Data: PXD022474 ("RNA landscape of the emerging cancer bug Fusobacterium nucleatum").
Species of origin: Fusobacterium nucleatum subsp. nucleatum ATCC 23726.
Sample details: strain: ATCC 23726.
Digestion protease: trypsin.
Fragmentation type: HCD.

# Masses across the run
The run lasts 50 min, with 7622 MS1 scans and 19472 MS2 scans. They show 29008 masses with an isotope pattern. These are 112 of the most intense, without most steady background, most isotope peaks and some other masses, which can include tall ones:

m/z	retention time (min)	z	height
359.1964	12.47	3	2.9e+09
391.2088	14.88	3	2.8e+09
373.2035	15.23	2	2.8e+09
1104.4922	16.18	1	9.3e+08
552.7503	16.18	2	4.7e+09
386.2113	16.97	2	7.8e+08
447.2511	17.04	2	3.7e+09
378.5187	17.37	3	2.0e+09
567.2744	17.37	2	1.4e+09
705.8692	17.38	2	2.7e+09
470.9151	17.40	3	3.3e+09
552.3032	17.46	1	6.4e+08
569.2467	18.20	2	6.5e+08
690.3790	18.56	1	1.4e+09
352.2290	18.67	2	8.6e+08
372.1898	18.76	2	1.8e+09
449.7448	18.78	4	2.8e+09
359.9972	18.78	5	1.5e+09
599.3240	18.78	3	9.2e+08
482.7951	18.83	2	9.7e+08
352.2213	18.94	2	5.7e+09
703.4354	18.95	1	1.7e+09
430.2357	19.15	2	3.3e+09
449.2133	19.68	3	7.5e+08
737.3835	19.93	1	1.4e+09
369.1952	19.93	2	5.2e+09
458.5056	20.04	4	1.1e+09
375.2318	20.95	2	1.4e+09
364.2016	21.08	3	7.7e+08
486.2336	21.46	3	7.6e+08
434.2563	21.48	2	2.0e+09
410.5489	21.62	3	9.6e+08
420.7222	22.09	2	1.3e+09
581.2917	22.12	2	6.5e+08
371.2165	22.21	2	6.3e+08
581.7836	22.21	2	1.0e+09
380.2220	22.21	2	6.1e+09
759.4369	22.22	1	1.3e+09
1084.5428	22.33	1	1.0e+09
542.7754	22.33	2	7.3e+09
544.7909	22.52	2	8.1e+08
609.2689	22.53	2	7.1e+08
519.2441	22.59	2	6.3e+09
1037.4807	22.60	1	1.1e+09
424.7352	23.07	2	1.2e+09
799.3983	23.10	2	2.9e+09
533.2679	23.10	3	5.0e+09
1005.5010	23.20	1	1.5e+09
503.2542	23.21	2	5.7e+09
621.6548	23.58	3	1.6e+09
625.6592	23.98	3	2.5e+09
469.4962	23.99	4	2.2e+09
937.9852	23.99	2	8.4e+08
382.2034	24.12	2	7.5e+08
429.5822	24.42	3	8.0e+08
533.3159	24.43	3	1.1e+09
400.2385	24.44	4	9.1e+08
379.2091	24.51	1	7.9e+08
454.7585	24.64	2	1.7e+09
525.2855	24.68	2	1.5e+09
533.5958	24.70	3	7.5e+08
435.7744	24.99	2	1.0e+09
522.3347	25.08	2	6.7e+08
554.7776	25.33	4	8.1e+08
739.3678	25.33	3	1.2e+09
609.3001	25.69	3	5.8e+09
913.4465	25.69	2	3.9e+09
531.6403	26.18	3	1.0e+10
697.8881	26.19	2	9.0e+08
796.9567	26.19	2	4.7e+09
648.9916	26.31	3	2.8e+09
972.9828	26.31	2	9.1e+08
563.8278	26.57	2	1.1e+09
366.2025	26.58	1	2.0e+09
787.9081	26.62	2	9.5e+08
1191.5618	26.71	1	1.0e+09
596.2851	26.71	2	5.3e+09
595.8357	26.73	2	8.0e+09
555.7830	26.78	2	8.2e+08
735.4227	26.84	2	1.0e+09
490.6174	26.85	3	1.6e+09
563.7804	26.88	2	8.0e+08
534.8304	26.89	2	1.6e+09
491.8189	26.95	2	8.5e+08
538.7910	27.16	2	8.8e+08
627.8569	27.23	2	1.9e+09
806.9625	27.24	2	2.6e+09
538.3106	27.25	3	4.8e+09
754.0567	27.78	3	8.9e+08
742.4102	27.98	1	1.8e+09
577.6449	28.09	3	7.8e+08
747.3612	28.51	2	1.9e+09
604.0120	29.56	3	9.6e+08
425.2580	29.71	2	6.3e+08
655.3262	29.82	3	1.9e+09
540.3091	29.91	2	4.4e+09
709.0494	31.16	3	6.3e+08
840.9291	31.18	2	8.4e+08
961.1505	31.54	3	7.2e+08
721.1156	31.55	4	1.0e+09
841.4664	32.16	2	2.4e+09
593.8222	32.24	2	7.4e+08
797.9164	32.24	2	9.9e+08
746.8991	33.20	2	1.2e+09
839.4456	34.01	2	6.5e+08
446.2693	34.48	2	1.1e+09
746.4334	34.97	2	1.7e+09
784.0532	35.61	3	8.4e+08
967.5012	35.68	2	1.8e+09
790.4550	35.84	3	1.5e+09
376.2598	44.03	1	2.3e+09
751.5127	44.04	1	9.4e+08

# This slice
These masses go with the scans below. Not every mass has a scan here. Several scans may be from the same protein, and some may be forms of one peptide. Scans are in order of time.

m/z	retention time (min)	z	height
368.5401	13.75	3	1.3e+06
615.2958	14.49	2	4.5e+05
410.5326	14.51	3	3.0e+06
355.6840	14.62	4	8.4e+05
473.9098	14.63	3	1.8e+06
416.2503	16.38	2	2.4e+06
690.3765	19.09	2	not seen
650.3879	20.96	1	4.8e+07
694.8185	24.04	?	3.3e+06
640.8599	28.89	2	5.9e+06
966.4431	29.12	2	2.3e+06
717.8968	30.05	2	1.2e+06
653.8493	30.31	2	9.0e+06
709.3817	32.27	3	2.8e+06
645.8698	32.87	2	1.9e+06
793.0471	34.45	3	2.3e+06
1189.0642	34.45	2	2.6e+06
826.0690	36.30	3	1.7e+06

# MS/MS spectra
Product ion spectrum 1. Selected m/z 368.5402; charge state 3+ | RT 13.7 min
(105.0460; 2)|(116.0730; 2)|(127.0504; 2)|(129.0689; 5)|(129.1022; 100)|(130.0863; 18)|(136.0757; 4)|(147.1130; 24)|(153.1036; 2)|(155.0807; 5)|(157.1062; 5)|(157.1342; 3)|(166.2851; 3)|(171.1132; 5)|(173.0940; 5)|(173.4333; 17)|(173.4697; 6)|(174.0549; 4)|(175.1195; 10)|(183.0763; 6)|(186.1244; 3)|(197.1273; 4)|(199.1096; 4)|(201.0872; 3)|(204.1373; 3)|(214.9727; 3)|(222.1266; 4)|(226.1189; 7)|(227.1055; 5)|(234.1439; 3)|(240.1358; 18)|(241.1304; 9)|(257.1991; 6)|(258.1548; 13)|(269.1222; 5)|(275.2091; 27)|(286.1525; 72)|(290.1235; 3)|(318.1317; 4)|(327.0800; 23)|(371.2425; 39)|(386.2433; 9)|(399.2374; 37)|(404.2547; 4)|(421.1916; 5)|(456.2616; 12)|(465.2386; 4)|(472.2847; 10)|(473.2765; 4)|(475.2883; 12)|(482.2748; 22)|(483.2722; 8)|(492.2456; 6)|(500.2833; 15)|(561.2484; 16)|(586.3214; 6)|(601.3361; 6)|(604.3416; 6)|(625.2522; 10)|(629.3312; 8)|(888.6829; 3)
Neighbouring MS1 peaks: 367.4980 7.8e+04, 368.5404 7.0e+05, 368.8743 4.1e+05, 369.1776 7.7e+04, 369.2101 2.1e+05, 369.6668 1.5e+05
Rank 1: RELTEAEKK
Assignment confidence: confident, 99%
Runners-up: -
From: MORN repeat protein (HMPREF0397_2085, D5RFV0)
Ion assignments:
(105.0460; 2) <?>|(116.0730; 2) <?>|(127.0504; 2) <?>|(129.0689; 5) <?>|(129.1022; 100) <y1-18>|(130.0863; 18) <y1-17>|(136.0757; 4) <?>|(147.1130; 24) <y1>|(153.1036; 2) <?>|(155.0807; 5) <?>|(157.1062; 5) <?>|(157.1342; 3) <?>|(166.2851; 3) <?>|(171.1132; 5) <?>|(173.0940; 5) <int EA-28>|(173.4333; 17) <?>|(173.4697; 6) <?>|(174.0549; 4) <?>|(175.1195; 10) <?>|(183.0763; 6) <int EA-18>|(186.1244; 3) <?>|(197.1273; 4) <?>|(199.1096; 4) <?>|(201.0872; 3) <int EA>|(204.1373; 3) <?>|(214.9727; 3) <?>|(222.1266; 4) <?>|(226.1189; 7) <?>|(227.1055; 5) <?>|(234.1439; 3) <?>|(240.1358; 18) <?>|(241.1304; 9) <?>|(257.1991; 6) <y2-18>|(258.1548; 13) <a2>|(269.1222; 5) <b2-17>|(275.2091; 27) <y2>|(286.1525; 72) <b2>|(290.1235; 3) <?>|(318.1317; 4) <?>|(327.0800; 23) <?>|(371.2425; 39) <a3>|(386.2433; 9) <y3-18>|(399.2374; 37) <b3>|(404.2547; 4) <y3>|(421.1916; 5) <?>|(456.2616; 12) <?>|(465.2386; 4) <?>|(472.2847; 10) <?>|(473.2765; 4) <?>|(475.2883; 12) <y4>|(482.2748; 22) <b4-18>|(483.2722; 8) <?>|(492.2456; 6) <?>|(500.2833; 15) <b4>|(561.2484; 16) <?>|(586.3214; 6) <y5-18>|(601.3361; 6) <a5>|(604.3416; 6) <y5>|(625.2522; 10) <?>|(629.3312; 8) <b5>|(888.6829; 3) <?>

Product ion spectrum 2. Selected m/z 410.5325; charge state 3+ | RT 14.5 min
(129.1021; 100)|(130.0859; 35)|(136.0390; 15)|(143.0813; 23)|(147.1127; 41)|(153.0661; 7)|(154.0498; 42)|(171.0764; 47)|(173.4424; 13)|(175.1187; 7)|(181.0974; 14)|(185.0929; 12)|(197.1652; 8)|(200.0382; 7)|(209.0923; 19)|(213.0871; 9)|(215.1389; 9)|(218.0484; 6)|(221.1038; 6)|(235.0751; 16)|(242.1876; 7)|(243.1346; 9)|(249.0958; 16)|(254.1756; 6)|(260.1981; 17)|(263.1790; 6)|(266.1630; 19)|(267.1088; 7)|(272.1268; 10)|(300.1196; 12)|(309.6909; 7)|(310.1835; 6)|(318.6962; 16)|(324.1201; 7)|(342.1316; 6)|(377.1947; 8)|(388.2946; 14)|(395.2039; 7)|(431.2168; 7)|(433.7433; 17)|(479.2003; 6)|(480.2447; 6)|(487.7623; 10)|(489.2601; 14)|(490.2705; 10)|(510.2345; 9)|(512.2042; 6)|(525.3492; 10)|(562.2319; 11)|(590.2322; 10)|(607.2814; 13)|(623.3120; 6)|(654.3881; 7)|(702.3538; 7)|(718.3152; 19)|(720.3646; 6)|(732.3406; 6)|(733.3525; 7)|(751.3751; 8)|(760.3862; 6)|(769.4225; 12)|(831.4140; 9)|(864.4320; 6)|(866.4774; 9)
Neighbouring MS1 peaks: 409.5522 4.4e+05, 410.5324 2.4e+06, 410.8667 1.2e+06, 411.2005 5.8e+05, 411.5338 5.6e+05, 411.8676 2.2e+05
Rank 1: SM(+15.99)EPDEHKIK
Assignment confidence: confident, 99%
Runners-up: -
From: MORN repeat protein (HMPREF0397_2085, D5RFV0)
Ion assignments:
(129.1021; 100) <y1-18>|(130.0859; 35) <y1-17>|(136.0390; 15) <?>|(143.0813; 23) <?>|(147.1127; 41) <y1>|(153.0661; 7) <?>|(154.0498; 42) <?>|(171.0764; 47) <b2-64>|(173.4424; 13) <?>|(175.1187; 7) <?>|(181.0974; 14) <?>|(185.0929; 12) <?>|(197.1652; 8) <?>|(200.0382; 7) <?>|(209.0923; 19) <?>|(213.0871; 9) <?>|(215.1389; 9) <?>|(218.0484; 6) <?>|(221.1038; 6) <?>|(235.0751; 16) <b2>|(242.1876; 7) <y2-18>|(243.1346; 9) <?>|(249.0958; 16) <?>|(254.1756; 6) <?>|(260.1981; 17) <y2>|(263.1790; 6) <y4^2>|(266.1630; 19) <?>|(267.1088; 7) <?>|(272.1268; 10) <?>|(300.1196; 12) <b3-64>|(309.6909; 7) <?>|(310.1835; 6) <?>|(318.6962; 16) <y5-18^2>|(324.1201; 7) <int EPD-18>|(342.1316; 6) <int EPD>|(377.1947; 8) <int EHK-18>|(388.2946; 14) <y3>|(395.2039; 7) <int EHK>|(431.2168; 7) <?>|(433.7433; 17) <y7^2>|(479.2003; 6) <?>|(480.2447; 6) <?>|(487.7623; 10) <?>|(489.2601; 14) <y8-18^2>|(490.2705; 10) <?>|(510.2345; 9) <int DEHK>|(512.2042; 6) <?>|(525.3492; 10) <y4>|(562.2319; 11) <?>|(590.2322; 10) <?>|(607.2814; 13) <int PDEHK>|(623.3120; 6) <?>|(654.3881; 7) <y5>|(702.3538; 7) <?>|(718.3152; 19) <?>|(720.3646; 6) <int PDEHKI>|(732.3406; 6) <?>|(733.3525; 7) <?>|(751.3751; 8) <?>|(760.3862; 6) <?>|(769.4225; 12) <y6>|(831.4140; 9) <?>|(864.4320; 6) <?>|(866.4774; 9) <y7>

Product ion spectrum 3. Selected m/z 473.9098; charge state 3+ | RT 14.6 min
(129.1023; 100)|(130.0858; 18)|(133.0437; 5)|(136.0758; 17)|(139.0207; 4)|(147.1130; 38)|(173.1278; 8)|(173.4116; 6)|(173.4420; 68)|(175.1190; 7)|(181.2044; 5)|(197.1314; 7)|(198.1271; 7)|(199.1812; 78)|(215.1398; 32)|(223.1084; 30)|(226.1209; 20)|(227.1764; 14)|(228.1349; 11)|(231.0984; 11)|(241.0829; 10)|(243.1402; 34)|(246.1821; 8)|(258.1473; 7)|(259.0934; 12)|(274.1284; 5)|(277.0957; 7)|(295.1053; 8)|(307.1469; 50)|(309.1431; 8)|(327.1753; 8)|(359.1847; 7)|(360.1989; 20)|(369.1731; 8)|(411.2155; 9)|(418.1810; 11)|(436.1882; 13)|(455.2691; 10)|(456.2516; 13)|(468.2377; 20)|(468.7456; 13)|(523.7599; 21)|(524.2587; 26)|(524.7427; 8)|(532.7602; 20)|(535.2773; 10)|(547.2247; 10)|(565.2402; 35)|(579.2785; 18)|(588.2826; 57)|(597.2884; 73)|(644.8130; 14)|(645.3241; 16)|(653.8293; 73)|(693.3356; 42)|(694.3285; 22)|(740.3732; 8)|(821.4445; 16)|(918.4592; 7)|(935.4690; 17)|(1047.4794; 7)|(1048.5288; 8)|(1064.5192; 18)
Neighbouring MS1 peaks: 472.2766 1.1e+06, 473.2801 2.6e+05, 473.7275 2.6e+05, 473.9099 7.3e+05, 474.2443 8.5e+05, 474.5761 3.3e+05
Rank 1: ILEENKKEEC(+57.02)K
Assignment confidence: confident, 99%
Runners-up: -
From: Putative UDP-3-O-[3-hydroxymyristoyl] glucosamine N-acyltransferase (lpxD2, D5RFG9)
Ion assignments:
(129.1023; 100) <y1-18>|(130.0858; 18) <y1-17>|(133.0437; 5) <imm C(cam)>|(136.0758; 17) <?>|(139.0207; 4) <?>|(147.1130; 38) <y1>|(173.1278; 8) <?>|(173.4116; 6) <?>|(173.4420; 68) <?>|(175.1190; 7) <?>|(181.2044; 5) <?>|(197.1314; 7) <?>|(198.1271; 7) <?>|(199.1812; 78) <a2>|(215.1398; 32) <?>|(223.1084; 30) <?>|(226.1209; 20) <?>|(227.1764; 14) <b2>|(228.1349; 11) <?>|(231.0984; 11) <int EE-28>|(241.0829; 10) <int EE-18>|(243.1402; 34) <?>|(246.1821; 8) <?>|(258.1473; 7) <int KE>|(259.0934; 12) <int EE>|(274.1284; 5) <?>|(277.0957; 7) <?>|(295.1053; 8) <?>|(307.1469; 50) <y2>|(309.1431; 8) <?>|(327.1753; 8) <?>|(359.1847; 7) <?>|(360.1989; 20) <?>|(369.1731; 8) <?>|(411.2155; 9) <y6^2>|(418.1810; 11) <y3-18>|(436.1882; 13) <y3>|(455.2691; 10) <?>|(456.2516; 13) <?>|(468.2377; 20) <y7^2>|(468.7456; 13) <?>|(523.7599; 21) <y8-18^2>|(524.2587; 26) <y8-18^2 13C>|(524.7427; 8) <?>|(532.7602; 20) <y8^2>|(535.2773; 10) <?>|(547.2247; 10) <y4-18>|(565.2402; 35) <y4>|(579.2785; 18) <?>|(588.2826; 57) <y9-18^2>|(597.2884; 73) <y9^2>|(644.8130; 14) <y10-18^2>|(645.3241; 16) <?>|(653.8293; 73) <y10^2>|(693.3356; 42) <y5>|(694.3285; 22) <?>|(740.3732; 8) <?>|(821.4445; 16) <?>|(918.4592; 7) <y7-17>|(935.4690; 17) <y7>|(1047.4794; 7) <y8-17>|(1048.5288; 8) <?>|(1064.5192; 18) <y8>

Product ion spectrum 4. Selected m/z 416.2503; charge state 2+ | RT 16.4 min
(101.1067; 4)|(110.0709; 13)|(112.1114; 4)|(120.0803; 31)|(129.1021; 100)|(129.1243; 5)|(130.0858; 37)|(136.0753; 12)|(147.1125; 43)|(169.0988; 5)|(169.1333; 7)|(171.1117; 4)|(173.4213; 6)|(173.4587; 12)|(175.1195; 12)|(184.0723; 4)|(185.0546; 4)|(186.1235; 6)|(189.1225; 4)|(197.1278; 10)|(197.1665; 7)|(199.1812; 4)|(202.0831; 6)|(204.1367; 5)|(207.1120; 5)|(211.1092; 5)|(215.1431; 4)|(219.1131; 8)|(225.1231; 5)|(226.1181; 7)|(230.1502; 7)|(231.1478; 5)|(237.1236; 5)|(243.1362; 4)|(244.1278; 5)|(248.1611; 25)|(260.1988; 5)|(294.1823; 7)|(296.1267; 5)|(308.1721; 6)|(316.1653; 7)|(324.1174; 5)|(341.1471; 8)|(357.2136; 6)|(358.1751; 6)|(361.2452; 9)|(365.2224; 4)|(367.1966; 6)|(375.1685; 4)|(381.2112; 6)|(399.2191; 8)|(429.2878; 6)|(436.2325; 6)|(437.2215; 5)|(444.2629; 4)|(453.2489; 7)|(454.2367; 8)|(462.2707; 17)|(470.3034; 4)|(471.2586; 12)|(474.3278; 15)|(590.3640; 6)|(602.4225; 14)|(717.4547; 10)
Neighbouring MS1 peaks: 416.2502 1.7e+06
Rank 1: NDKLITK
Assignment confidence: confident, 99%
Runners-up: -
From: MORN repeat protein (HMPREF0397_2085, D5RFV0)
Ion assignments:
(101.1067; 4) <imm K>|(110.0709; 13) <?>|(112.1114; 4) <?>|(120.0803; 31) <?>|(129.1021; 100) <y1-18>|(129.1243; 5) <?>|(130.0858; 37) <y1-17>|(136.0753; 12) <?>|(147.1125; 43) <y1>|(169.0988; 5) <?>|(169.1333; 7) <?>|(171.1117; 4) <?>|(173.4213; 6) <?>|(173.4587; 12) <?>|(175.1195; 12) <?>|(184.0723; 4) <?>|(185.0546; 4) <?>|(186.1235; 6) <?>|(189.1225; 4) <?>|(197.1278; 10) <?>|(197.1665; 7) <?>|(199.1812; 4) <?>|(202.0831; 6) <a2>|(204.1367; 5) <?>|(207.1120; 5) <?>|(211.1092; 5) <?>|(215.1431; 4) <?>|(219.1131; 8) <?>|(225.1231; 5) <?>|(226.1181; 7) <?>|(230.1502; 7) <y2-18>|(231.1478; 5) <?>|(237.1236; 5) <?>|(243.1362; 4) <?>|(244.1278; 5) <?>|(248.1611; 25) <y2>|(260.1988; 5) <?>|(294.1823; 7) <?>|(296.1267; 5) <?>|(308.1721; 6) <?>|(316.1653; 7) <?>|(324.1174; 5) <?>|(341.1471; 8) <b3-17>|(357.2136; 6) <int DKL>|(358.1751; 6) <b3>|(361.2452; 9) <y3>|(365.2224; 4) <?>|(367.1966; 6) <?>|(375.1685; 4) <?>|(381.2112; 6) <?>|(399.2191; 8) <?>|(429.2878; 6) <?>|(436.2325; 6) <?>|(437.2215; 5) <?>|(444.2629; 4) <?>|(453.2489; 7) <b4-18>|(454.2367; 8) <b4-17>|(462.2707; 17) <?>|(470.3034; 4) <?>|(471.2586; 12) <b4>|(474.3278; 15) <y4>|(590.3640; 6) <?>|(602.4225; 14) <y5>|(717.4547; 10) <y6>

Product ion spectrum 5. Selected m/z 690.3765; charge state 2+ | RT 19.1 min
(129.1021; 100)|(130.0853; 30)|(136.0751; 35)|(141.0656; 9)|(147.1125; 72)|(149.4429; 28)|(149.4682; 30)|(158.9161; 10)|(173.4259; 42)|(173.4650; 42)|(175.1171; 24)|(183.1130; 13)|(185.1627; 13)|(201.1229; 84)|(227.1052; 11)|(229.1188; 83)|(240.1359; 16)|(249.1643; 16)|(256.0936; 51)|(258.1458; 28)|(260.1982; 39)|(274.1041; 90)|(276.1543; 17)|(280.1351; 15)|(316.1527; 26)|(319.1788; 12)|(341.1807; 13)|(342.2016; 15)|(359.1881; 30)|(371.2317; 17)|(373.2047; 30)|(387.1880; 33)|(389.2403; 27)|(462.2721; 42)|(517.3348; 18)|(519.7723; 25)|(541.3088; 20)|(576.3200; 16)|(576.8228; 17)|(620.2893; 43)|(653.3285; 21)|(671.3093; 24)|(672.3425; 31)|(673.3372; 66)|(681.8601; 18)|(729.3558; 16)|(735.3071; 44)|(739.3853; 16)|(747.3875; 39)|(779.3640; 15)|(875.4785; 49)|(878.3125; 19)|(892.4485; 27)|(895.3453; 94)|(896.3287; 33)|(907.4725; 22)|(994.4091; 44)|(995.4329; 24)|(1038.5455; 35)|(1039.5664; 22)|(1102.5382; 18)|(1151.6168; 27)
Rank 1: EVLYKDDKEIK
Assignment confidence: confident, 99%
Runners-up: -
From: MORN repeat protein (HMPREF0397_2085, D5RFV0)
Ion assignments:
(129.1021; 100) <y1-18>|(130.0853; 30) <y1-17>|(136.0751; 35) <imm Y>|(141.0656; 9) <?>|(147.1125; 72) <y1>|(149.4429; 28) <?>|(149.4682; 30) <?>|(158.9161; 10) <?>|(173.4259; 42) <?>|(173.4650; 42) <?>|(175.1171; 24) <?>|(183.1130; 13) <?>|(185.1627; 13) <?>|(201.1229; 84) <a2>|(227.1052; 11) <?>|(229.1188; 83) <b2>|(240.1359; 16) <?>|(249.1643; 16) <?>|(256.0936; 51) <?>|(258.1458; 28) <?>|(260.1982; 39) <y2>|(274.1041; 90) <?>|(276.1543; 17) <?>|(280.1351; 15) <?>|(316.1527; 26) <?>|(319.1788; 12) <?>|(341.1807; 13) <?>|(342.2016; 15) <b3>|(359.1881; 30) <?>|(371.2317; 17) <y3-18>|(373.2047; 30) <?>|(387.1880; 33) <?>|(389.2403; 27) <y3>|(462.2721; 42) <?>|(517.3348; 18) <y4>|(519.7723; 25) <y8^2>|(541.3088; 20) <?>|(576.3200; 16) <y9^2>|(576.8228; 17) <y9^2 13C>|(620.2893; 43) <?>|(653.3285; 21) <?>|(671.3093; 24) <?>|(672.3425; 31) <?>|(673.3372; 66) <?>|(681.8601; 18) <prec-17^2>|(729.3558; 16) <?>|(735.3071; 44) <?>|(739.3853; 16) <?>|(747.3875; 39) <y6>|(779.3640; 15) <?>|(875.4785; 49) <y7>|(878.3125; 19) <?>|(892.4485; 27) <?>|(895.3453; 94) <?>|(896.3287; 33) <?>|(907.4725; 22) <?>|(994.4091; 44) <?>|(995.4329; 24) <?>|(1038.5455; 35) <y8>|(1039.5664; 22) <?>|(1102.5382; 18) <b9-18>|(1151.6168; 27) <y9>
Likely co-fragmented peptide: ASDLVC(+57.02)DNC(+57.02)AQK, charge 2, m/z 690.80; its peaks: b3 = 274.1041, b4 = 387.1880, y6 = 735.3071, y8 = 994.4091

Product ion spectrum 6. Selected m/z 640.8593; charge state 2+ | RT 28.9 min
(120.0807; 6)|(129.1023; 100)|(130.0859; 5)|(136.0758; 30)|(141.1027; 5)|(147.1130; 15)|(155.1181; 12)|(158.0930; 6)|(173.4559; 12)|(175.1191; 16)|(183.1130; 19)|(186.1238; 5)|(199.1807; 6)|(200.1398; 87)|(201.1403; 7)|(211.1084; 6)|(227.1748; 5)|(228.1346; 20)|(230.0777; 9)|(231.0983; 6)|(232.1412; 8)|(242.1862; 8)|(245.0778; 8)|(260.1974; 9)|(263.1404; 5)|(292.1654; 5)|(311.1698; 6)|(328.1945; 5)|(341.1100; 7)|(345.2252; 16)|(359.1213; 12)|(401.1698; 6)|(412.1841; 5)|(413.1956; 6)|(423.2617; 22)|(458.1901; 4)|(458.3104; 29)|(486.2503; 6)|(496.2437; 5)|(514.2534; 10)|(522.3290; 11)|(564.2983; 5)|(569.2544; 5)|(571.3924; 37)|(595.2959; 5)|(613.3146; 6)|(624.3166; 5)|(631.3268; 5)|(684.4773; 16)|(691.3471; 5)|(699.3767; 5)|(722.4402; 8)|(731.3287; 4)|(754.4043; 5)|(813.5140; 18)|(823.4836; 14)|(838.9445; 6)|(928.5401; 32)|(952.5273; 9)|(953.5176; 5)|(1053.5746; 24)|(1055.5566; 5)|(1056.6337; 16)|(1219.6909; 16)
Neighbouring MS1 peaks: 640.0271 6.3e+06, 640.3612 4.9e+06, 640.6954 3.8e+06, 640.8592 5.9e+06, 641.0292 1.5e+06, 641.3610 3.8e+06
Rank 1: NLTETSIVYIK
Assignment confidence: confident, 99%
Runners-up: -
From: MORN repeat protein (HMPREF0397_2085, D5RFV0)
Ion assignments:
(120.0807; 6) <?>|(129.1023; 100) <y1-18>|(130.0859; 5) <y1-17>|(136.0758; 30) <imm Y>|(141.1027; 5) <?>|(147.1130; 15) <y1>|(155.1181; 12) <?>|(158.0930; 6) <?>|(173.4559; 12) <?>|(175.1191; 16) <?>|(183.1130; 19) <?>|(186.1238; 5) <?>|(199.1807; 6) <?>|(200.1398; 87) <a2>|(201.1403; 7) <?>|(211.1084; 6) <b2-17>|(227.1748; 5) <?>|(228.1346; 20) <b2>|(230.0777; 9) <?>|(231.0983; 6) <?>|(232.1412; 8) <?>|(242.1862; 8) <y2-18>|(245.0778; 8) <?>|(260.1974; 9) <y2>|(263.1404; 5) <?>|(292.1654; 5) <?>|(311.1698; 6) <b3-18>|(328.1945; 5) <?>|(341.1100; 7) <?>|(345.2252; 16) <?>|(359.1213; 12) <?>|(401.1698; 6) <?>|(412.1841; 5) <?>|(413.1956; 6) <?>|(423.2617; 22) <y3>|(458.1901; 4) <?>|(458.3104; 29) <?>|(486.2503; 6) <?>|(496.2437; 5) <?>|(514.2534; 10) <?>|(522.3290; 11) <y4>|(564.2983; 5) <?>|(569.2544; 5) <?>|(571.3924; 37) <?>|(595.2959; 5) <?>|(613.3146; 6) <?>|(624.3166; 5) <?>|(631.3268; 5) <?>|(684.4773; 16) <?>|(691.3471; 5) <?>|(699.3767; 5) <?>|(722.4402; 8) <y6>|(731.3287; 4) <?>|(754.4043; 5) <?>|(813.5140; 18) <?>|(823.4836; 14) <y7>|(838.9445; 6) <?>|(928.5401; 32) <?>|(952.5273; 9) <y8>|(953.5176; 5) <?>|(1053.5746; 24) <y9>|(1055.5566; 5) <?>|(1056.6337; 16) <?>|(1219.6909; 16) <?>

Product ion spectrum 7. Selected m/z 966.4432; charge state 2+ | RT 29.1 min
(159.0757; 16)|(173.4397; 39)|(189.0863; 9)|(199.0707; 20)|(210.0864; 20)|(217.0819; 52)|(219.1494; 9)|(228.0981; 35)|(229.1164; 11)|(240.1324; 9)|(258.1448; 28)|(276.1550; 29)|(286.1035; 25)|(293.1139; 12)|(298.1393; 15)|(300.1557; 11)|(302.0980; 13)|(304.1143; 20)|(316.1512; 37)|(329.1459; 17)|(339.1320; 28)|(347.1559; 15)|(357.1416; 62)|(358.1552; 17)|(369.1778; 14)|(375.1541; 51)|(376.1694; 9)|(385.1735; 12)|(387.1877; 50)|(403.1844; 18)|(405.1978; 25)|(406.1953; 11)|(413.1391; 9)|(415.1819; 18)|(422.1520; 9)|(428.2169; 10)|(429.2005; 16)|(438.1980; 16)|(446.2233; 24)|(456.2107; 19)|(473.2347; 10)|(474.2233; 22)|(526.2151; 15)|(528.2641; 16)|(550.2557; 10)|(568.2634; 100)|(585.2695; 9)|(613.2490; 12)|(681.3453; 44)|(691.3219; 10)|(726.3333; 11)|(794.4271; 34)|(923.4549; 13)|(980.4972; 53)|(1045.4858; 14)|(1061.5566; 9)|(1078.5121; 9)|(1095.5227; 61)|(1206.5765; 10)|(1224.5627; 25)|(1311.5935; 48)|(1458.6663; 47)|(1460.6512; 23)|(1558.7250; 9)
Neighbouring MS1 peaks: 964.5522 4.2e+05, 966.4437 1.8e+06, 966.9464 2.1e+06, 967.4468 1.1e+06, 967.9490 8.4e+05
Rank 1: ASSEVFSEN(+0.98)GELLYEEK
Assignment confidence: confident, 99%
Runners-up: -
From: MORN repeat protein (HMPREF0397_2085, D5RFV0)
Ion assignments:
(159.0757; 16) <b2>|(173.4397; 39) <?>|(189.0863; 9) <int SE-28>|(199.0707; 20) <int SE-18>|(210.0864; 20) <?>|(217.0819; 52) <int SE>|(219.1494; 9) <?>|(228.0981; 35) <b3-18>|(229.1164; 11) <int EV>|(240.1324; 9) <?>|(258.1448; 28) <y2-18>|(276.1550; 29) <y2>|(286.1035; 25) <int SSE-18>|(293.1139; 12) <int YE>|(298.1393; 15) <int SEV-18>|(300.1557; 11) <int GEL>|(302.0980; 13) <int EN(+0.98)G>|(304.1143; 20) <int SSE>|(316.1512; 37) <int SEV>|(329.1459; 17) <?>|(339.1320; 28) <?>|(347.1559; 15) <a4>|(357.1416; 62) <b4-18>|(358.1552; 17) <?>|(369.1778; 14) <?>|(375.1541; 51) <b4>|(376.1694; 9) <?>|(385.1735; 12) <?>|(387.1877; 50) <y3-18>|(403.1844; 18) <int SSEV>|(405.1978; 25) <y3>|(406.1953; 11) <int LYE>|(413.1391; 9) <?>|(415.1819; 18) <int N(+0.98)GEL>|(422.1520; 9) <?>|(428.2169; 10) <?>|(429.2005; 16) <?>|(438.1980; 16) <?>|(446.2233; 24) <a5>|(456.2107; 19) <b5-18>|(473.2347; 10) <?>|(474.2233; 22) <b5>|(526.2151; 15) <?>|(528.2641; 16) <?>|(550.2557; 10) <y4-18>|(568.2634; 100) <y4>|(585.2695; 9) <?>|(613.2490; 12) <?>|(681.3453; 44) <y5>|(691.3219; 10) <?>|(726.3333; 11) <?>|(794.4271; 34) <y6>|(923.4549; 13) <?>|(980.4972; 53) <y8>|(1045.4858; 14) <?>|(1061.5566; 9) <?>|(1078.5121; 9) <?>|(1095.5227; 61) <y9>|(1206.5765; 10) <?>|(1224.5627; 25) <y10>|(1311.5935; 48) <y11>|(1458.6663; 47) <y12>|(1460.6512; 23) <?>|(1558.7250; 9) <?>

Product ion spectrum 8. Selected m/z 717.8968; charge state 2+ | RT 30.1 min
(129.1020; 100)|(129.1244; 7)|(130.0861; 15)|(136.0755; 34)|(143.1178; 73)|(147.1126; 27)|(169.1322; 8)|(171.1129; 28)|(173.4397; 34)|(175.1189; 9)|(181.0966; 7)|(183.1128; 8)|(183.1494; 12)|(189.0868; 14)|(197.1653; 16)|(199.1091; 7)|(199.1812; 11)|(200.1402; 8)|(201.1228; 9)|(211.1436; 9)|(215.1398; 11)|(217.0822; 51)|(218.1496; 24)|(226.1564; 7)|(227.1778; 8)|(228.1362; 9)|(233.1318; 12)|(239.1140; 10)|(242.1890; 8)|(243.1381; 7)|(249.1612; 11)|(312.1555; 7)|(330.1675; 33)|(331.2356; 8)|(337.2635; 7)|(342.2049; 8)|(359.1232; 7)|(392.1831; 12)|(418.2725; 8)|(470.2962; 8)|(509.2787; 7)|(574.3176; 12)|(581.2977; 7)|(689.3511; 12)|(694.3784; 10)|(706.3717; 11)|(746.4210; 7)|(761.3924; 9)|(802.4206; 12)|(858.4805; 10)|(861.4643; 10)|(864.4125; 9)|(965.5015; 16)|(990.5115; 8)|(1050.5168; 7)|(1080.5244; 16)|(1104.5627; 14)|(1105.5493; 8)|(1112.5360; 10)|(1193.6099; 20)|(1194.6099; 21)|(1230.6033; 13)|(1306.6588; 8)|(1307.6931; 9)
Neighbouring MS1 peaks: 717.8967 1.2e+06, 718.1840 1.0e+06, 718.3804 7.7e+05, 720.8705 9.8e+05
Rank 1: KLLDYIDENLAK
Assignment confidence: confident, 99%
Runners-up: -
From: MORN repeat protein (HMPREF0397_2085, D5RFV0)
Ion assignments:
(129.1020; 100) <y1-18>|(129.1244; 7) <?>|(130.0861; 15) <y1-17>|(136.0755; 34) <imm Y>|(143.1178; 73) <?>|(147.1126; 27) <y1>|(169.1322; 8) <?>|(171.1129; 28) <?>|(173.4397; 34) <?>|(175.1189; 9) <?>|(181.0966; 7) <?>|(183.1128; 8) <?>|(183.1494; 12) <?>|(189.0868; 14) <?>|(197.1653; 16) <?>|(199.1091; 7) <?>|(199.1812; 11) <?>|(200.1402; 8) <y2-18>|(201.1228; 9) <y2-17>|(211.1436; 9) <?>|(215.1398; 11) <?>|(217.0822; 51) <?>|(218.1496; 24) <y2>|(226.1564; 7) <?>|(227.1778; 8) <?>|(228.1362; 9) <?>|(233.1318; 12) <?>|(239.1140; 10) <?>|(242.1890; 8) <b2>|(243.1381; 7) <?>|(249.1612; 11) <?>|(312.1555; 7) <?>|(330.1675; 33) <?>|(331.2356; 8) <y3>|(337.2635; 7) <b3-18>|(342.2049; 8) <int LLD>|(359.1232; 7) <int DEN>|(392.1831; 12) <int LDY>|(418.2725; 8) <?>|(470.2962; 8) <b4>|(509.2787; 7) <?>|(574.3176; 12) <y5>|(581.2977; 7) <?>|(689.3511; 12) <y6>|(694.3784; 10) <?>|(706.3717; 11) <?>|(746.4210; 7) <?>|(761.3924; 9) <?>|(802.4206; 12) <y7>|(858.4805; 10) <?>|(861.4643; 10) <b7>|(864.4125; 9) <?>|(965.5015; 16) <y8>|(990.5115; 8) <b8>|(1050.5168; 7) <?>|(1080.5244; 16) <y9>|(1104.5627; 14) <b9>|(1105.5493; 8) <?>|(1112.5360; 10) <?>|(1193.6099; 20) <y10>|(1194.6099; 21) <y10 13C>|(1230.6033; 13) <?>|(1306.6588; 8) <?>|(1307.6931; 9) <?>

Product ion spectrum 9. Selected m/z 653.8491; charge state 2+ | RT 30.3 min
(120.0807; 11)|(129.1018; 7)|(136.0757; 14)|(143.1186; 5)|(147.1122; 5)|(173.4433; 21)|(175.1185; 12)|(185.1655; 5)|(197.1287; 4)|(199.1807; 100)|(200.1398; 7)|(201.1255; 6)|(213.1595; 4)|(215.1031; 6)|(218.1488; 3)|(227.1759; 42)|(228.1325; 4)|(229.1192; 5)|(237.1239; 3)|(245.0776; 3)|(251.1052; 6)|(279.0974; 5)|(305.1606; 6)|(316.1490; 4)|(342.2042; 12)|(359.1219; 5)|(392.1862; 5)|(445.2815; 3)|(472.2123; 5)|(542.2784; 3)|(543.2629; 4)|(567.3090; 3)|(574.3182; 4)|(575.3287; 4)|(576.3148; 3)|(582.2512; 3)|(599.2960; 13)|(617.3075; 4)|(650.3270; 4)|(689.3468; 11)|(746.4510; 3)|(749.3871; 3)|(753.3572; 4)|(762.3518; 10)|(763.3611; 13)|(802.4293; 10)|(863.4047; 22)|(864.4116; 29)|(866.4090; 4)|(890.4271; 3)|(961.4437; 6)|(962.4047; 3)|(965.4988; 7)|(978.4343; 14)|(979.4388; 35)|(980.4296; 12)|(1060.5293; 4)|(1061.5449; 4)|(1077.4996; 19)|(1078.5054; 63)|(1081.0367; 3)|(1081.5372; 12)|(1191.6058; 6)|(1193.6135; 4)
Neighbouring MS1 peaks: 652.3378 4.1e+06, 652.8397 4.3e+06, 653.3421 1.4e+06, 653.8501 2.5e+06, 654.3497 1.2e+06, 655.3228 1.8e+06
Against scan 8, this peptide measures about 128.10 Da lighter. Shared peaks include scan 8's y1, y2, y5, y6, y7, y8 and y10. Moved by the same mass: that scan's b4 to 342.2042 (b3 here).
Rank 1: LLDYIDENLAK
Assignment confidence: confident, 99%
Runners-up: -
From: MORN repeat protein (HMPREF0397_2085, D5RFV0)
Ion assignments:
(120.0807; 11) <?>|(129.1018; 7) <y1-18>|(136.0757; 14) <imm Y>|(143.1186; 5) <?>|(147.1122; 5) <y1>|(173.4433; 21) <?>|(175.1185; 12) <?>|(185.1655; 5) <?>|(197.1287; 4) <?>|(199.1807; 100) <a2>|(200.1398; 7) <y2-18>|(201.1255; 6) <y2-17>|(213.1595; 4) <?>|(215.1031; 6) <?>|(218.1488; 3) <y2>|(227.1759; 42) <b2>|(228.1325; 4) <?>|(229.1192; 5) <?>|(237.1239; 3) <?>|(245.0776; 3) <?>|(251.1052; 6) <?>|(279.0974; 5) <?>|(305.1606; 6) <?>|(316.1490; 4) <?>|(342.2042; 12) <b3>|(359.1219; 5) <int DEN>|(392.1862; 5) <?>|(445.2815; 3) <y4>|(472.2123; 5) <?>|(542.2784; 3) <?>|(543.2629; 4) <?>|(567.3090; 3) <?>|(574.3182; 4) <y5>|(575.3287; 4) <?>|(576.3148; 3) <?>|(582.2512; 3) <?>|(599.2960; 13) <?>|(617.3075; 4) <?>|(650.3270; 4) <?>|(689.3468; 11) <y6>|(746.4510; 3) <?>|(749.3871; 3) <?>|(753.3572; 4) <?>|(762.3518; 10) <?>|(763.3611; 13) <?>|(802.4293; 10) <y7>|(863.4047; 22) <?>|(864.4116; 29) <?>|(866.4090; 4) <?>|(890.4271; 3) <?>|(961.4437; 6) <?>|(962.4047; 3) <?>|(965.4988; 7) <y8>|(978.4343; 14) <?>|(979.4388; 35) <?>|(980.4296; 12) <?>|(1060.5293; 4) <?>|(1061.5449; 4) <?>|(1077.4996; 19) <?>|(1078.5054; 63) <?>|(1081.0367; 3) <?>|(1081.5372; 12) <?>|(1191.6058; 6) <?>|(1193.6135; 4) <y10>
Likely co-fragmented peptide: IIVDTYGGYFR, charge 2, m/z 652.34; its peaks: y1 = 175.1185, y5 = 599.2960, y7 = 863.4047, y8 = 978.4343, y9 = 1077.4996

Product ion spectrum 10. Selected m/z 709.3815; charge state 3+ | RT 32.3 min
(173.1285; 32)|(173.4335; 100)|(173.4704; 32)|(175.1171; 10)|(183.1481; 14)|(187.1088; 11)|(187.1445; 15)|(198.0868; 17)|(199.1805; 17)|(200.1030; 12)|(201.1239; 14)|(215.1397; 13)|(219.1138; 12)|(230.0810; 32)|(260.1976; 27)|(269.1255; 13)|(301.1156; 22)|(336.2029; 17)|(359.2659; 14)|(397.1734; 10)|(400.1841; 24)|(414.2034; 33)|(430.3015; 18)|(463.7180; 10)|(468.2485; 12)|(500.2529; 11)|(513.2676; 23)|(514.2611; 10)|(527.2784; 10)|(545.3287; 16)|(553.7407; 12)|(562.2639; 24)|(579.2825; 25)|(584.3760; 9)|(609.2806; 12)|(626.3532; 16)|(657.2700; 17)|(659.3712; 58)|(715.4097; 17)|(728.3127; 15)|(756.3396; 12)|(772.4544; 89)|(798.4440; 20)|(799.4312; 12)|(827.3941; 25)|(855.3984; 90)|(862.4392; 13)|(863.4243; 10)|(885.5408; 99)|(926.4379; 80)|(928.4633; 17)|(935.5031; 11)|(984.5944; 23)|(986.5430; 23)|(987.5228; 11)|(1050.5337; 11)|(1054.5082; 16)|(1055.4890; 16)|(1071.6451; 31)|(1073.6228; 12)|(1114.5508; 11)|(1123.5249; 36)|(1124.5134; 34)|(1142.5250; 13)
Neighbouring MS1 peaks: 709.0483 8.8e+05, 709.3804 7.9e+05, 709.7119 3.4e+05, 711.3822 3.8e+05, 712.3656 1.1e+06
Rank 1: unidentified

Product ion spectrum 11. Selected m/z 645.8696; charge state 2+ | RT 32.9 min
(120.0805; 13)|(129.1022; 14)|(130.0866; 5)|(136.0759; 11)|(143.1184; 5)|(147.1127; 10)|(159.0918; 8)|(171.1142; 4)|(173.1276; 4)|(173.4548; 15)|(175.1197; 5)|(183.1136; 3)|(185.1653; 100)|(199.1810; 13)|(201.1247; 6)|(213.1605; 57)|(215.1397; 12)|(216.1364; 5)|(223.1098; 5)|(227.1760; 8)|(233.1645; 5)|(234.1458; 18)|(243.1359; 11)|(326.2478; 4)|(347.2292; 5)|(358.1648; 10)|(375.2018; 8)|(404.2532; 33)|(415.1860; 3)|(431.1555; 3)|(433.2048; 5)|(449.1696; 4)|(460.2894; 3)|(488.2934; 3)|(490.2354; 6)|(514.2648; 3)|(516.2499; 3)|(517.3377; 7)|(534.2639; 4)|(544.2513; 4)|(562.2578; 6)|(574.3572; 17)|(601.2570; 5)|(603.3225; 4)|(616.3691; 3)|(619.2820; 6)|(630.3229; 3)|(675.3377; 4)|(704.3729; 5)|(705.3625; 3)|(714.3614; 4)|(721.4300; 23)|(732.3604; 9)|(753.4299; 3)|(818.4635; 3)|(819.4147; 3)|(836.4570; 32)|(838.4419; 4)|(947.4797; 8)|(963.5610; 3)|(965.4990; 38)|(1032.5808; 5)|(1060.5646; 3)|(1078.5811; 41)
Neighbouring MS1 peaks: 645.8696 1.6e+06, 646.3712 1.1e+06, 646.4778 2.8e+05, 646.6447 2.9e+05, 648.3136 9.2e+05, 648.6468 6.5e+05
Rank 1: VIIEDFGIGISK
Assignment confidence: confident, 99%
Runners-up: -
From: histidine kinase (HMPREF0397_0440, D5RB55)
Ion assignments:
(120.0805; 13) <imm F>|(129.1022; 14) <y1-18>|(130.0866; 5) <y1-17>|(136.0759; 11) <?>|(143.1184; 5) <int GI-28>|(147.1127; 10) <y1>|(159.0918; 8) <?>|(171.1142; 4) <int GI>|(173.1276; 4) <int IS-28>|(173.4548; 15) <?>|(175.1197; 5) <?>|(183.1136; 3) <int IS-18>|(185.1653; 100) <a2>|(199.1810; 13) <int II-28>|(201.1247; 6) <int IS>|(213.1605; 57) <b2>|(215.1397; 12) <int IE-28>|(216.1364; 5) <y2-18>|(223.1098; 5) <?>|(227.1760; 8) <int II>|(233.1645; 5) <?>|(234.1458; 18) <y2>|(243.1359; 11) <int IE>|(326.2478; 4) <b3>|(347.2292; 5) <y3>|(358.1648; 10) <int IED>|(375.2018; 8) <int FGIG>|(404.2532; 33) <y4>|(415.1860; 3) <?>|(431.1555; 3) <?>|(433.2048; 5) <?>|(449.1696; 4) <int EDFG>|(460.2894; 3) <?>|(488.2934; 3) <?>|(490.2354; 6) <?>|(514.2648; 3) <?>|(516.2499; 3) <?>|(517.3377; 7) <y5>|(534.2639; 4) <?>|(544.2513; 4) <?>|(562.2578; 6) <?>|(574.3572; 17) <y6>|(601.2570; 5) <?>|(603.3225; 4) <?>|(616.3691; 3) <?>|(619.2820; 6) <?>|(630.3229; 3) <?>|(675.3377; 4) <?>|(704.3729; 5) <?>|(705.3625; 3) <?>|(714.3614; 4) <?>|(721.4300; 23) <y7>|(732.3604; 9) <?>|(753.4299; 3) <?>|(818.4635; 3) <?>|(819.4147; 3) <?>|(836.4570; 32) <y8>|(838.4419; 4) <?>|(947.4797; 8) <y9-18>|(963.5610; 3) <?>|(965.4990; 38) <y9>|(1032.5808; 5) <?>|(1060.5646; 3) <y10-18>|(1078.5811; 41) <y10>

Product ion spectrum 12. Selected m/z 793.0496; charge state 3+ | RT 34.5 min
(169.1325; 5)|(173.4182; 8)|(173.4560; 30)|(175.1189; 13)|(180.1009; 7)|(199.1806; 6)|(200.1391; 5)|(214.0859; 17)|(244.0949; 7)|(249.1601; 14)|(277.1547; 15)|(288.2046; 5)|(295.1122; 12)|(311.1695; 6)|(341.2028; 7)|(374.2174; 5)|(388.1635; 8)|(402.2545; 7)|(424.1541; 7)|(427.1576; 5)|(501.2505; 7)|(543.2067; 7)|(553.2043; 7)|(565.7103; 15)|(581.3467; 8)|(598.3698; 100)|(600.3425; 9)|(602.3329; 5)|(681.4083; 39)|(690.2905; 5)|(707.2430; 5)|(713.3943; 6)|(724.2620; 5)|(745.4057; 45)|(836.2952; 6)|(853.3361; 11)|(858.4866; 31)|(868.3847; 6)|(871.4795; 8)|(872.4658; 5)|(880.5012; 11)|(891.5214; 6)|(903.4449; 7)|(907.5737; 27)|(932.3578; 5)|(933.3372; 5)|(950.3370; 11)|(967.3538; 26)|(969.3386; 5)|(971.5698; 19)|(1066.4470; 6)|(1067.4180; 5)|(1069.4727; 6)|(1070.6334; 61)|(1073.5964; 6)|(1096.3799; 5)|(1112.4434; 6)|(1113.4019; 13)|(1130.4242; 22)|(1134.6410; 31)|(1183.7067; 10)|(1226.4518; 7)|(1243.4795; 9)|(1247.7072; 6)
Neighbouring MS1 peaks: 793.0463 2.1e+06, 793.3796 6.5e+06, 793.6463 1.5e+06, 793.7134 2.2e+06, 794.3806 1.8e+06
Rank 1: FM(+15.99)EEGNENYIYLIM(+15.99)PVNIR
Assignment confidence: confident, 99%
Runners-up: -
From: DNA polymerase III, beta subunit (dnaN, D5RAM5)
Ion assignments:
(169.1325; 5) <?>|(173.4182; 8) <?>|(173.4560; 30) <?>|(175.1189; 13) <y1>|(180.1009; 7) <?>|(199.1806; 6) <?>|(200.1391; 5) <?>|(214.0859; 17) <?>|(244.0949; 7) <int NE>|(249.1601; 14) <int YI-28>|(277.1547; 15) <int YI>|(288.2046; 5) <y2>|(295.1122; 12) <b2>|(311.1695; 6) <?>|(341.2028; 7) <?>|(374.2174; 5) <?>|(388.1635; 8) <?>|(402.2545; 7) <?>|(424.1541; 7) <b3>|(427.1576; 5) <?>|(501.2505; 7) <?>|(543.2067; 7) <?>|(553.2043; 7) <b4>|(565.7103; 15) <?>|(581.3467; 8) <y5-17>|(598.3698; 100) <y5>|(600.3425; 9) <?>|(602.3329; 5) <?>|(681.4083; 39) <y6-64>|(690.2905; 5) <?>|(707.2430; 5) <b6-17>|(713.3943; 6) <?>|(724.2620; 5) <b6>|(745.4057; 45) <y6>|(836.2952; 6) <?>|(853.3361; 11) <?>|(858.4866; 31) <y7>|(868.3847; 6) <?>|(871.4795; 8) <?>|(872.4658; 5) <?>|(880.5012; 11) <?>|(891.5214; 6) <?>|(903.4449; 7) <?>|(907.5737; 27) <y8-64>|(932.3578; 5) <?>|(933.3372; 5) <?>|(950.3370; 11) <b8-17>|(967.3538; 26) <b8>|(969.3386; 5) <?>|(971.5698; 19) <y8>|(1066.4470; 6) <?>|(1067.4180; 5) <?>|(1069.4727; 6) <?>|(1070.6334; 61) <y9-64>|(1073.5964; 6) <?>|(1096.3799; 5) <?>|(1112.4434; 6) <?>|(1113.4019; 13) <b9-17>|(1130.4242; 22) <b9>|(1134.6410; 31) <y9>|(1183.7067; 10) <?>|(1226.4518; 7) <b10-17>|(1243.4795; 9) <b10>|(1247.7072; 6) <y10>

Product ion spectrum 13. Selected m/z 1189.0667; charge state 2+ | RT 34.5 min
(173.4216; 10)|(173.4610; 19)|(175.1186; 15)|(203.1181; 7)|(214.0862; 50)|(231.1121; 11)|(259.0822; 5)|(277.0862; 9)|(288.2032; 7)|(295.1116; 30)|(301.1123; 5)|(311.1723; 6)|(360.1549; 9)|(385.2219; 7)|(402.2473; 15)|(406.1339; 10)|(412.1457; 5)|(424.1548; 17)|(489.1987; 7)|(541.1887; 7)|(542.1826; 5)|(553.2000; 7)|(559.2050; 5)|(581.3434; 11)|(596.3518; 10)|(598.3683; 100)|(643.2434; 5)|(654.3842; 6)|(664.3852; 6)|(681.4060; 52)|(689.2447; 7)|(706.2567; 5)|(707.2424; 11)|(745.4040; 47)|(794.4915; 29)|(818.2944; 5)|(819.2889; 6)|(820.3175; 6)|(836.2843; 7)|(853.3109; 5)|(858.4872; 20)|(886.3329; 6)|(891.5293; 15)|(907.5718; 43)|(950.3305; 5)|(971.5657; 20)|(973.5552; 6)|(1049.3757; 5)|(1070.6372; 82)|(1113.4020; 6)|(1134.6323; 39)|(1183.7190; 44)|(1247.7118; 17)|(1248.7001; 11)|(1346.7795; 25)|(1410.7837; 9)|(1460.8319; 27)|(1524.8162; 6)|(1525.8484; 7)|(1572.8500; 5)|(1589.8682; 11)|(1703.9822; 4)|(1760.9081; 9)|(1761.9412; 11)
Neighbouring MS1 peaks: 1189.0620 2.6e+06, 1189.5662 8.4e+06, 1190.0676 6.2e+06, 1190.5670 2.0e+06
Same neutral mass as scan 12, in a different charge state and at about the same time. The peaks in common include scan 12's y1, y2, y5, y6, y7, y8, y9 and y10.
Rank 1: FM(+15.99)EEGNENYIYLIM(+15.99)PVNIR
Assignment confidence: confident, 99%
Runners-up: -
From: DNA polymerase III, beta subunit (dnaN, D5RAM5)
Ion assignments:
(173.4216; 10) <?>|(173.4610; 19) <?>|(175.1186; 15) <y1>|(203.1181; 7) <?>|(214.0862; 50) <?>|(231.1121; 11) <b2-64>|(259.0822; 5) <?>|(277.0862; 9) <?>|(288.2032; 7) <y2>|(295.1116; 30) <b2>|(301.1123; 5) <int EGN>|(311.1723; 6) <int PVN>|(360.1549; 9) <b3-64>|(385.2219; 7) <y3-17>|(402.2473; 15) <y3>|(406.1339; 10) <?>|(412.1457; 5) <?>|(424.1548; 17) <b3>|(489.1987; 7) <b4-64>|(541.1887; 7) <?>|(542.1826; 5) <?>|(553.2000; 7) <b4>|(559.2050; 5) <?>|(581.3434; 11) <y5-17>|(596.3518; 10) <?>|(598.3683; 100) <y5>|(643.2434; 5) <?>|(654.3842; 6) <?>|(664.3852; 6) <?>|(681.4060; 52) <y6-64>|(689.2447; 7) <?>|(706.2567; 5) <b6-18>|(707.2424; 11) <b6-17>|(745.4040; 47) <y6>|(794.4915; 29) <y7-64>|(818.2944; 5) <?>|(819.2889; 6) <?>|(820.3175; 6) <?>|(836.2843; 7) <b7-17>|(853.3109; 5) <b7>|(858.4872; 20) <y7>|(886.3329; 6) <?>|(891.5293; 15) <?>|(907.5718; 43) <y8-64>|(950.3305; 5) <b8-17>|(971.5657; 20) <y8>|(973.5552; 6) <?>|(1049.3757; 5) <?>|(1070.6372; 82) <y9-64>|(1113.4020; 6) <?>|(1134.6323; 39) <y9>|(1183.7190; 44) <y10-64>|(1247.7118; 17) <y10>|(1248.7001; 11) <?>|(1346.7795; 25) <y11-64>|(1410.7837; 9) <y11>|(1460.8319; 27) <y12-64>|(1524.8162; 6) <y12>|(1525.8484; 7) <?>|(1572.8500; 5) <?>|(1589.8682; 11) <y13-64>|(1703.9822; 4) <?>|(1760.9081; 9) <?>|(1761.9412; 11) <?>

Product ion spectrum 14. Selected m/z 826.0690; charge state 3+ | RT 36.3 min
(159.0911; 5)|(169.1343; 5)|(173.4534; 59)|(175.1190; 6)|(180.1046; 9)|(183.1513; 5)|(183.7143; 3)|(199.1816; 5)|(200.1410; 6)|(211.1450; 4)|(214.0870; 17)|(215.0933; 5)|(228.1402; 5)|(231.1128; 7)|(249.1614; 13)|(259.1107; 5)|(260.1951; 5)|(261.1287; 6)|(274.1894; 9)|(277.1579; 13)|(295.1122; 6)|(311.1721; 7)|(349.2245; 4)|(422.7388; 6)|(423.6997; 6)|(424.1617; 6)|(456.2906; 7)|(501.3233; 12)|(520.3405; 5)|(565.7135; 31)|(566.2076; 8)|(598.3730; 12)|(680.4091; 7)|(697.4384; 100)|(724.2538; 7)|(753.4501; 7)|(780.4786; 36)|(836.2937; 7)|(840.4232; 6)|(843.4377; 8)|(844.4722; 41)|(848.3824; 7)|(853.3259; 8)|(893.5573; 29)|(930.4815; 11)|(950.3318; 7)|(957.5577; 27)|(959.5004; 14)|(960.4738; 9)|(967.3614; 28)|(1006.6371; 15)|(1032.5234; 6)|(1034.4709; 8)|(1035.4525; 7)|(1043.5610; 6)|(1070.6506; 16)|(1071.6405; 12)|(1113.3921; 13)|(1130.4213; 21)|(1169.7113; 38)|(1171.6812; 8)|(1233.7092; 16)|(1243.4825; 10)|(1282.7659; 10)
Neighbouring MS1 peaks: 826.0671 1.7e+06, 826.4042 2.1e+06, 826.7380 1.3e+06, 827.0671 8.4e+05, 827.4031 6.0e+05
Against scan 12, this peptide measures about 99.06 Da heavier. Shared peaks include scan 12's b2, b3, b6, b8, b9 and b10. Shifted by that mass: that scan's y5 to 697.4384 (y6 here), y6 to 844.4722 (y7 here), y7 to 957.5577 (y8 here), y8 to 1070.6506 (y9 here), y9 to 1233.7092 (y10 here).
Rank 1: FM(+15.99)EEGNENYIYLIM(+15.99)PVNIRV
Assignment confidence: confident, 99%
Runners-up: -
From: DNA polymerase III, beta subunit (dnaN, D5RAM5)
Ion assignments:
(159.0911; 5) <?>|(169.1343; 5) <?>|(173.4534; 59) <?>|(175.1190; 6) <?>|(180.1046; 9) <?>|(183.1513; 5) <?>|(183.7143; 3) <?>|(199.1816; 5) <?>|(200.1410; 6) <?>|(211.1450; 4) <?>|(214.0870; 17) <?>|(215.0933; 5) <?>|(228.1402; 5) <?>|(231.1128; 7) <b2-64>|(249.1614; 13) <?>|(259.1107; 5) <?>|(260.1951; 5) <?>|(261.1287; 6) <?>|(274.1894; 9) <y2>|(277.1579; 13) <?>|(295.1122; 6) <b2>|(311.1721; 7) <int PVN>|(349.2245; 4) <y6^2>|(422.7388; 6) <y7^2>|(423.6997; 6) <?>|(424.1617; 6) <b3>|(456.2906; 7) <?>|(501.3233; 12) <y4>|(520.3405; 5) <?>|(565.7135; 31) <?>|(566.2076; 8) <?>|(598.3730; 12) <?>|(680.4091; 7) <y6-17>|(697.4384; 100) <y6>|(724.2538; 7) <b6>|(753.4501; 7) <?>|(780.4786; 36) <y7-64>|(836.2937; 7) <b7-17>|(840.4232; 6) <?>|(843.4377; 8) <?>|(844.4722; 41) <y7>|(848.3824; 7) <?>|(853.3259; 8) <?>|(893.5573; 29) <y8-64>|(930.4815; 11) <?>|(950.3318; 7) <b8-17>|(957.5577; 27) <y8>|(959.5004; 14) <?>|(960.4738; 9) <?>|(967.3614; 28) <b8>|(1006.6371; 15) <?>|(1032.5234; 6) <?>|(1034.4709; 8) <?>|(1035.4525; 7) <?>|(1043.5610; 6) <?>|(1070.6506; 16) <y9>|(1071.6405; 12) <?>|(1113.3921; 13) <b9-17>|(1130.4213; 21) <b9>|(1169.7113; 38) <y10-64>|(1171.6812; 8) <?>|(1233.7092; 16) <y10>|(1243.4825; 10) <b10>|(1282.7659; 10) <?>

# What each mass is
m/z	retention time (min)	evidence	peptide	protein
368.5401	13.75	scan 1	RELTEAEKK	MORN repeat protein (D5RFV0)
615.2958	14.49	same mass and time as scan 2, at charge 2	SM(+15.99)EPDEHKIK	MORN repeat protein (D5RFV0)
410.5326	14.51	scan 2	SM(+15.99)EPDEHKIK	MORN repeat protein (D5RFV0)
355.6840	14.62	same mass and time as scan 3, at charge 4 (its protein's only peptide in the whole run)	ILEENKKEEC(+57.02)K	lpxD2 (rests on one peptide)
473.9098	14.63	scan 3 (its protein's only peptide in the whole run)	ILEENKKEEC(+57.02)K	lpxD2 (rests on one peptide)
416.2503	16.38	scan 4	NDKLITK	MORN repeat protein (D5RFV0)
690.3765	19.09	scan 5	EVLYKDDKEIK	MORN repeat protein (D5RFV0)
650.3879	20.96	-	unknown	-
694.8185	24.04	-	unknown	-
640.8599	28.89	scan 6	NLTETSIVYIK	MORN repeat protein (D5RFV0)
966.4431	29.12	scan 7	ASSEVFSEN(+0.98)GELLYEEK	MORN repeat protein (D5RFV0)
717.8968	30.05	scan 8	KLLDYIDENLAK	MORN repeat protein (D5RFV0)
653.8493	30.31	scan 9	LLDYIDENLAK	MORN repeat protein (D5RFV0)
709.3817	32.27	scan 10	unknown	-
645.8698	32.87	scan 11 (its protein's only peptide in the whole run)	VIIEDFGIGISK	histidine kinase (D5RB55) (rests on one peptide)
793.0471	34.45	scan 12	FM(+15.99)EEGNENYIYLIM(+15.99)PVNIR	dnaN
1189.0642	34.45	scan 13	FM(+15.99)EEGNENYIYLIM(+15.99)PVNIR	dnaN
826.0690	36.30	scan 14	FM(+15.99)EEGNENYIYLIM(+15.99)PVNIRV	dnaN

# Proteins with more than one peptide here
- Scans 1, 2, 4, 5, 6, 7, 8 and 9: 8 peptides of MORN repeat protein (HMPREF0397_2085, D5RFV0). These scans cover residues 58-69, 84-100, 152-161, 170-178, 185-191, 217-227 and 330-340 of its 343 residues.
- Scans 12, 13 and 14: 2 peptides of DNA polymerase III, beta subunit (dnaN, D5RAM5). These scans cover residues 345-364 of its 364 residues.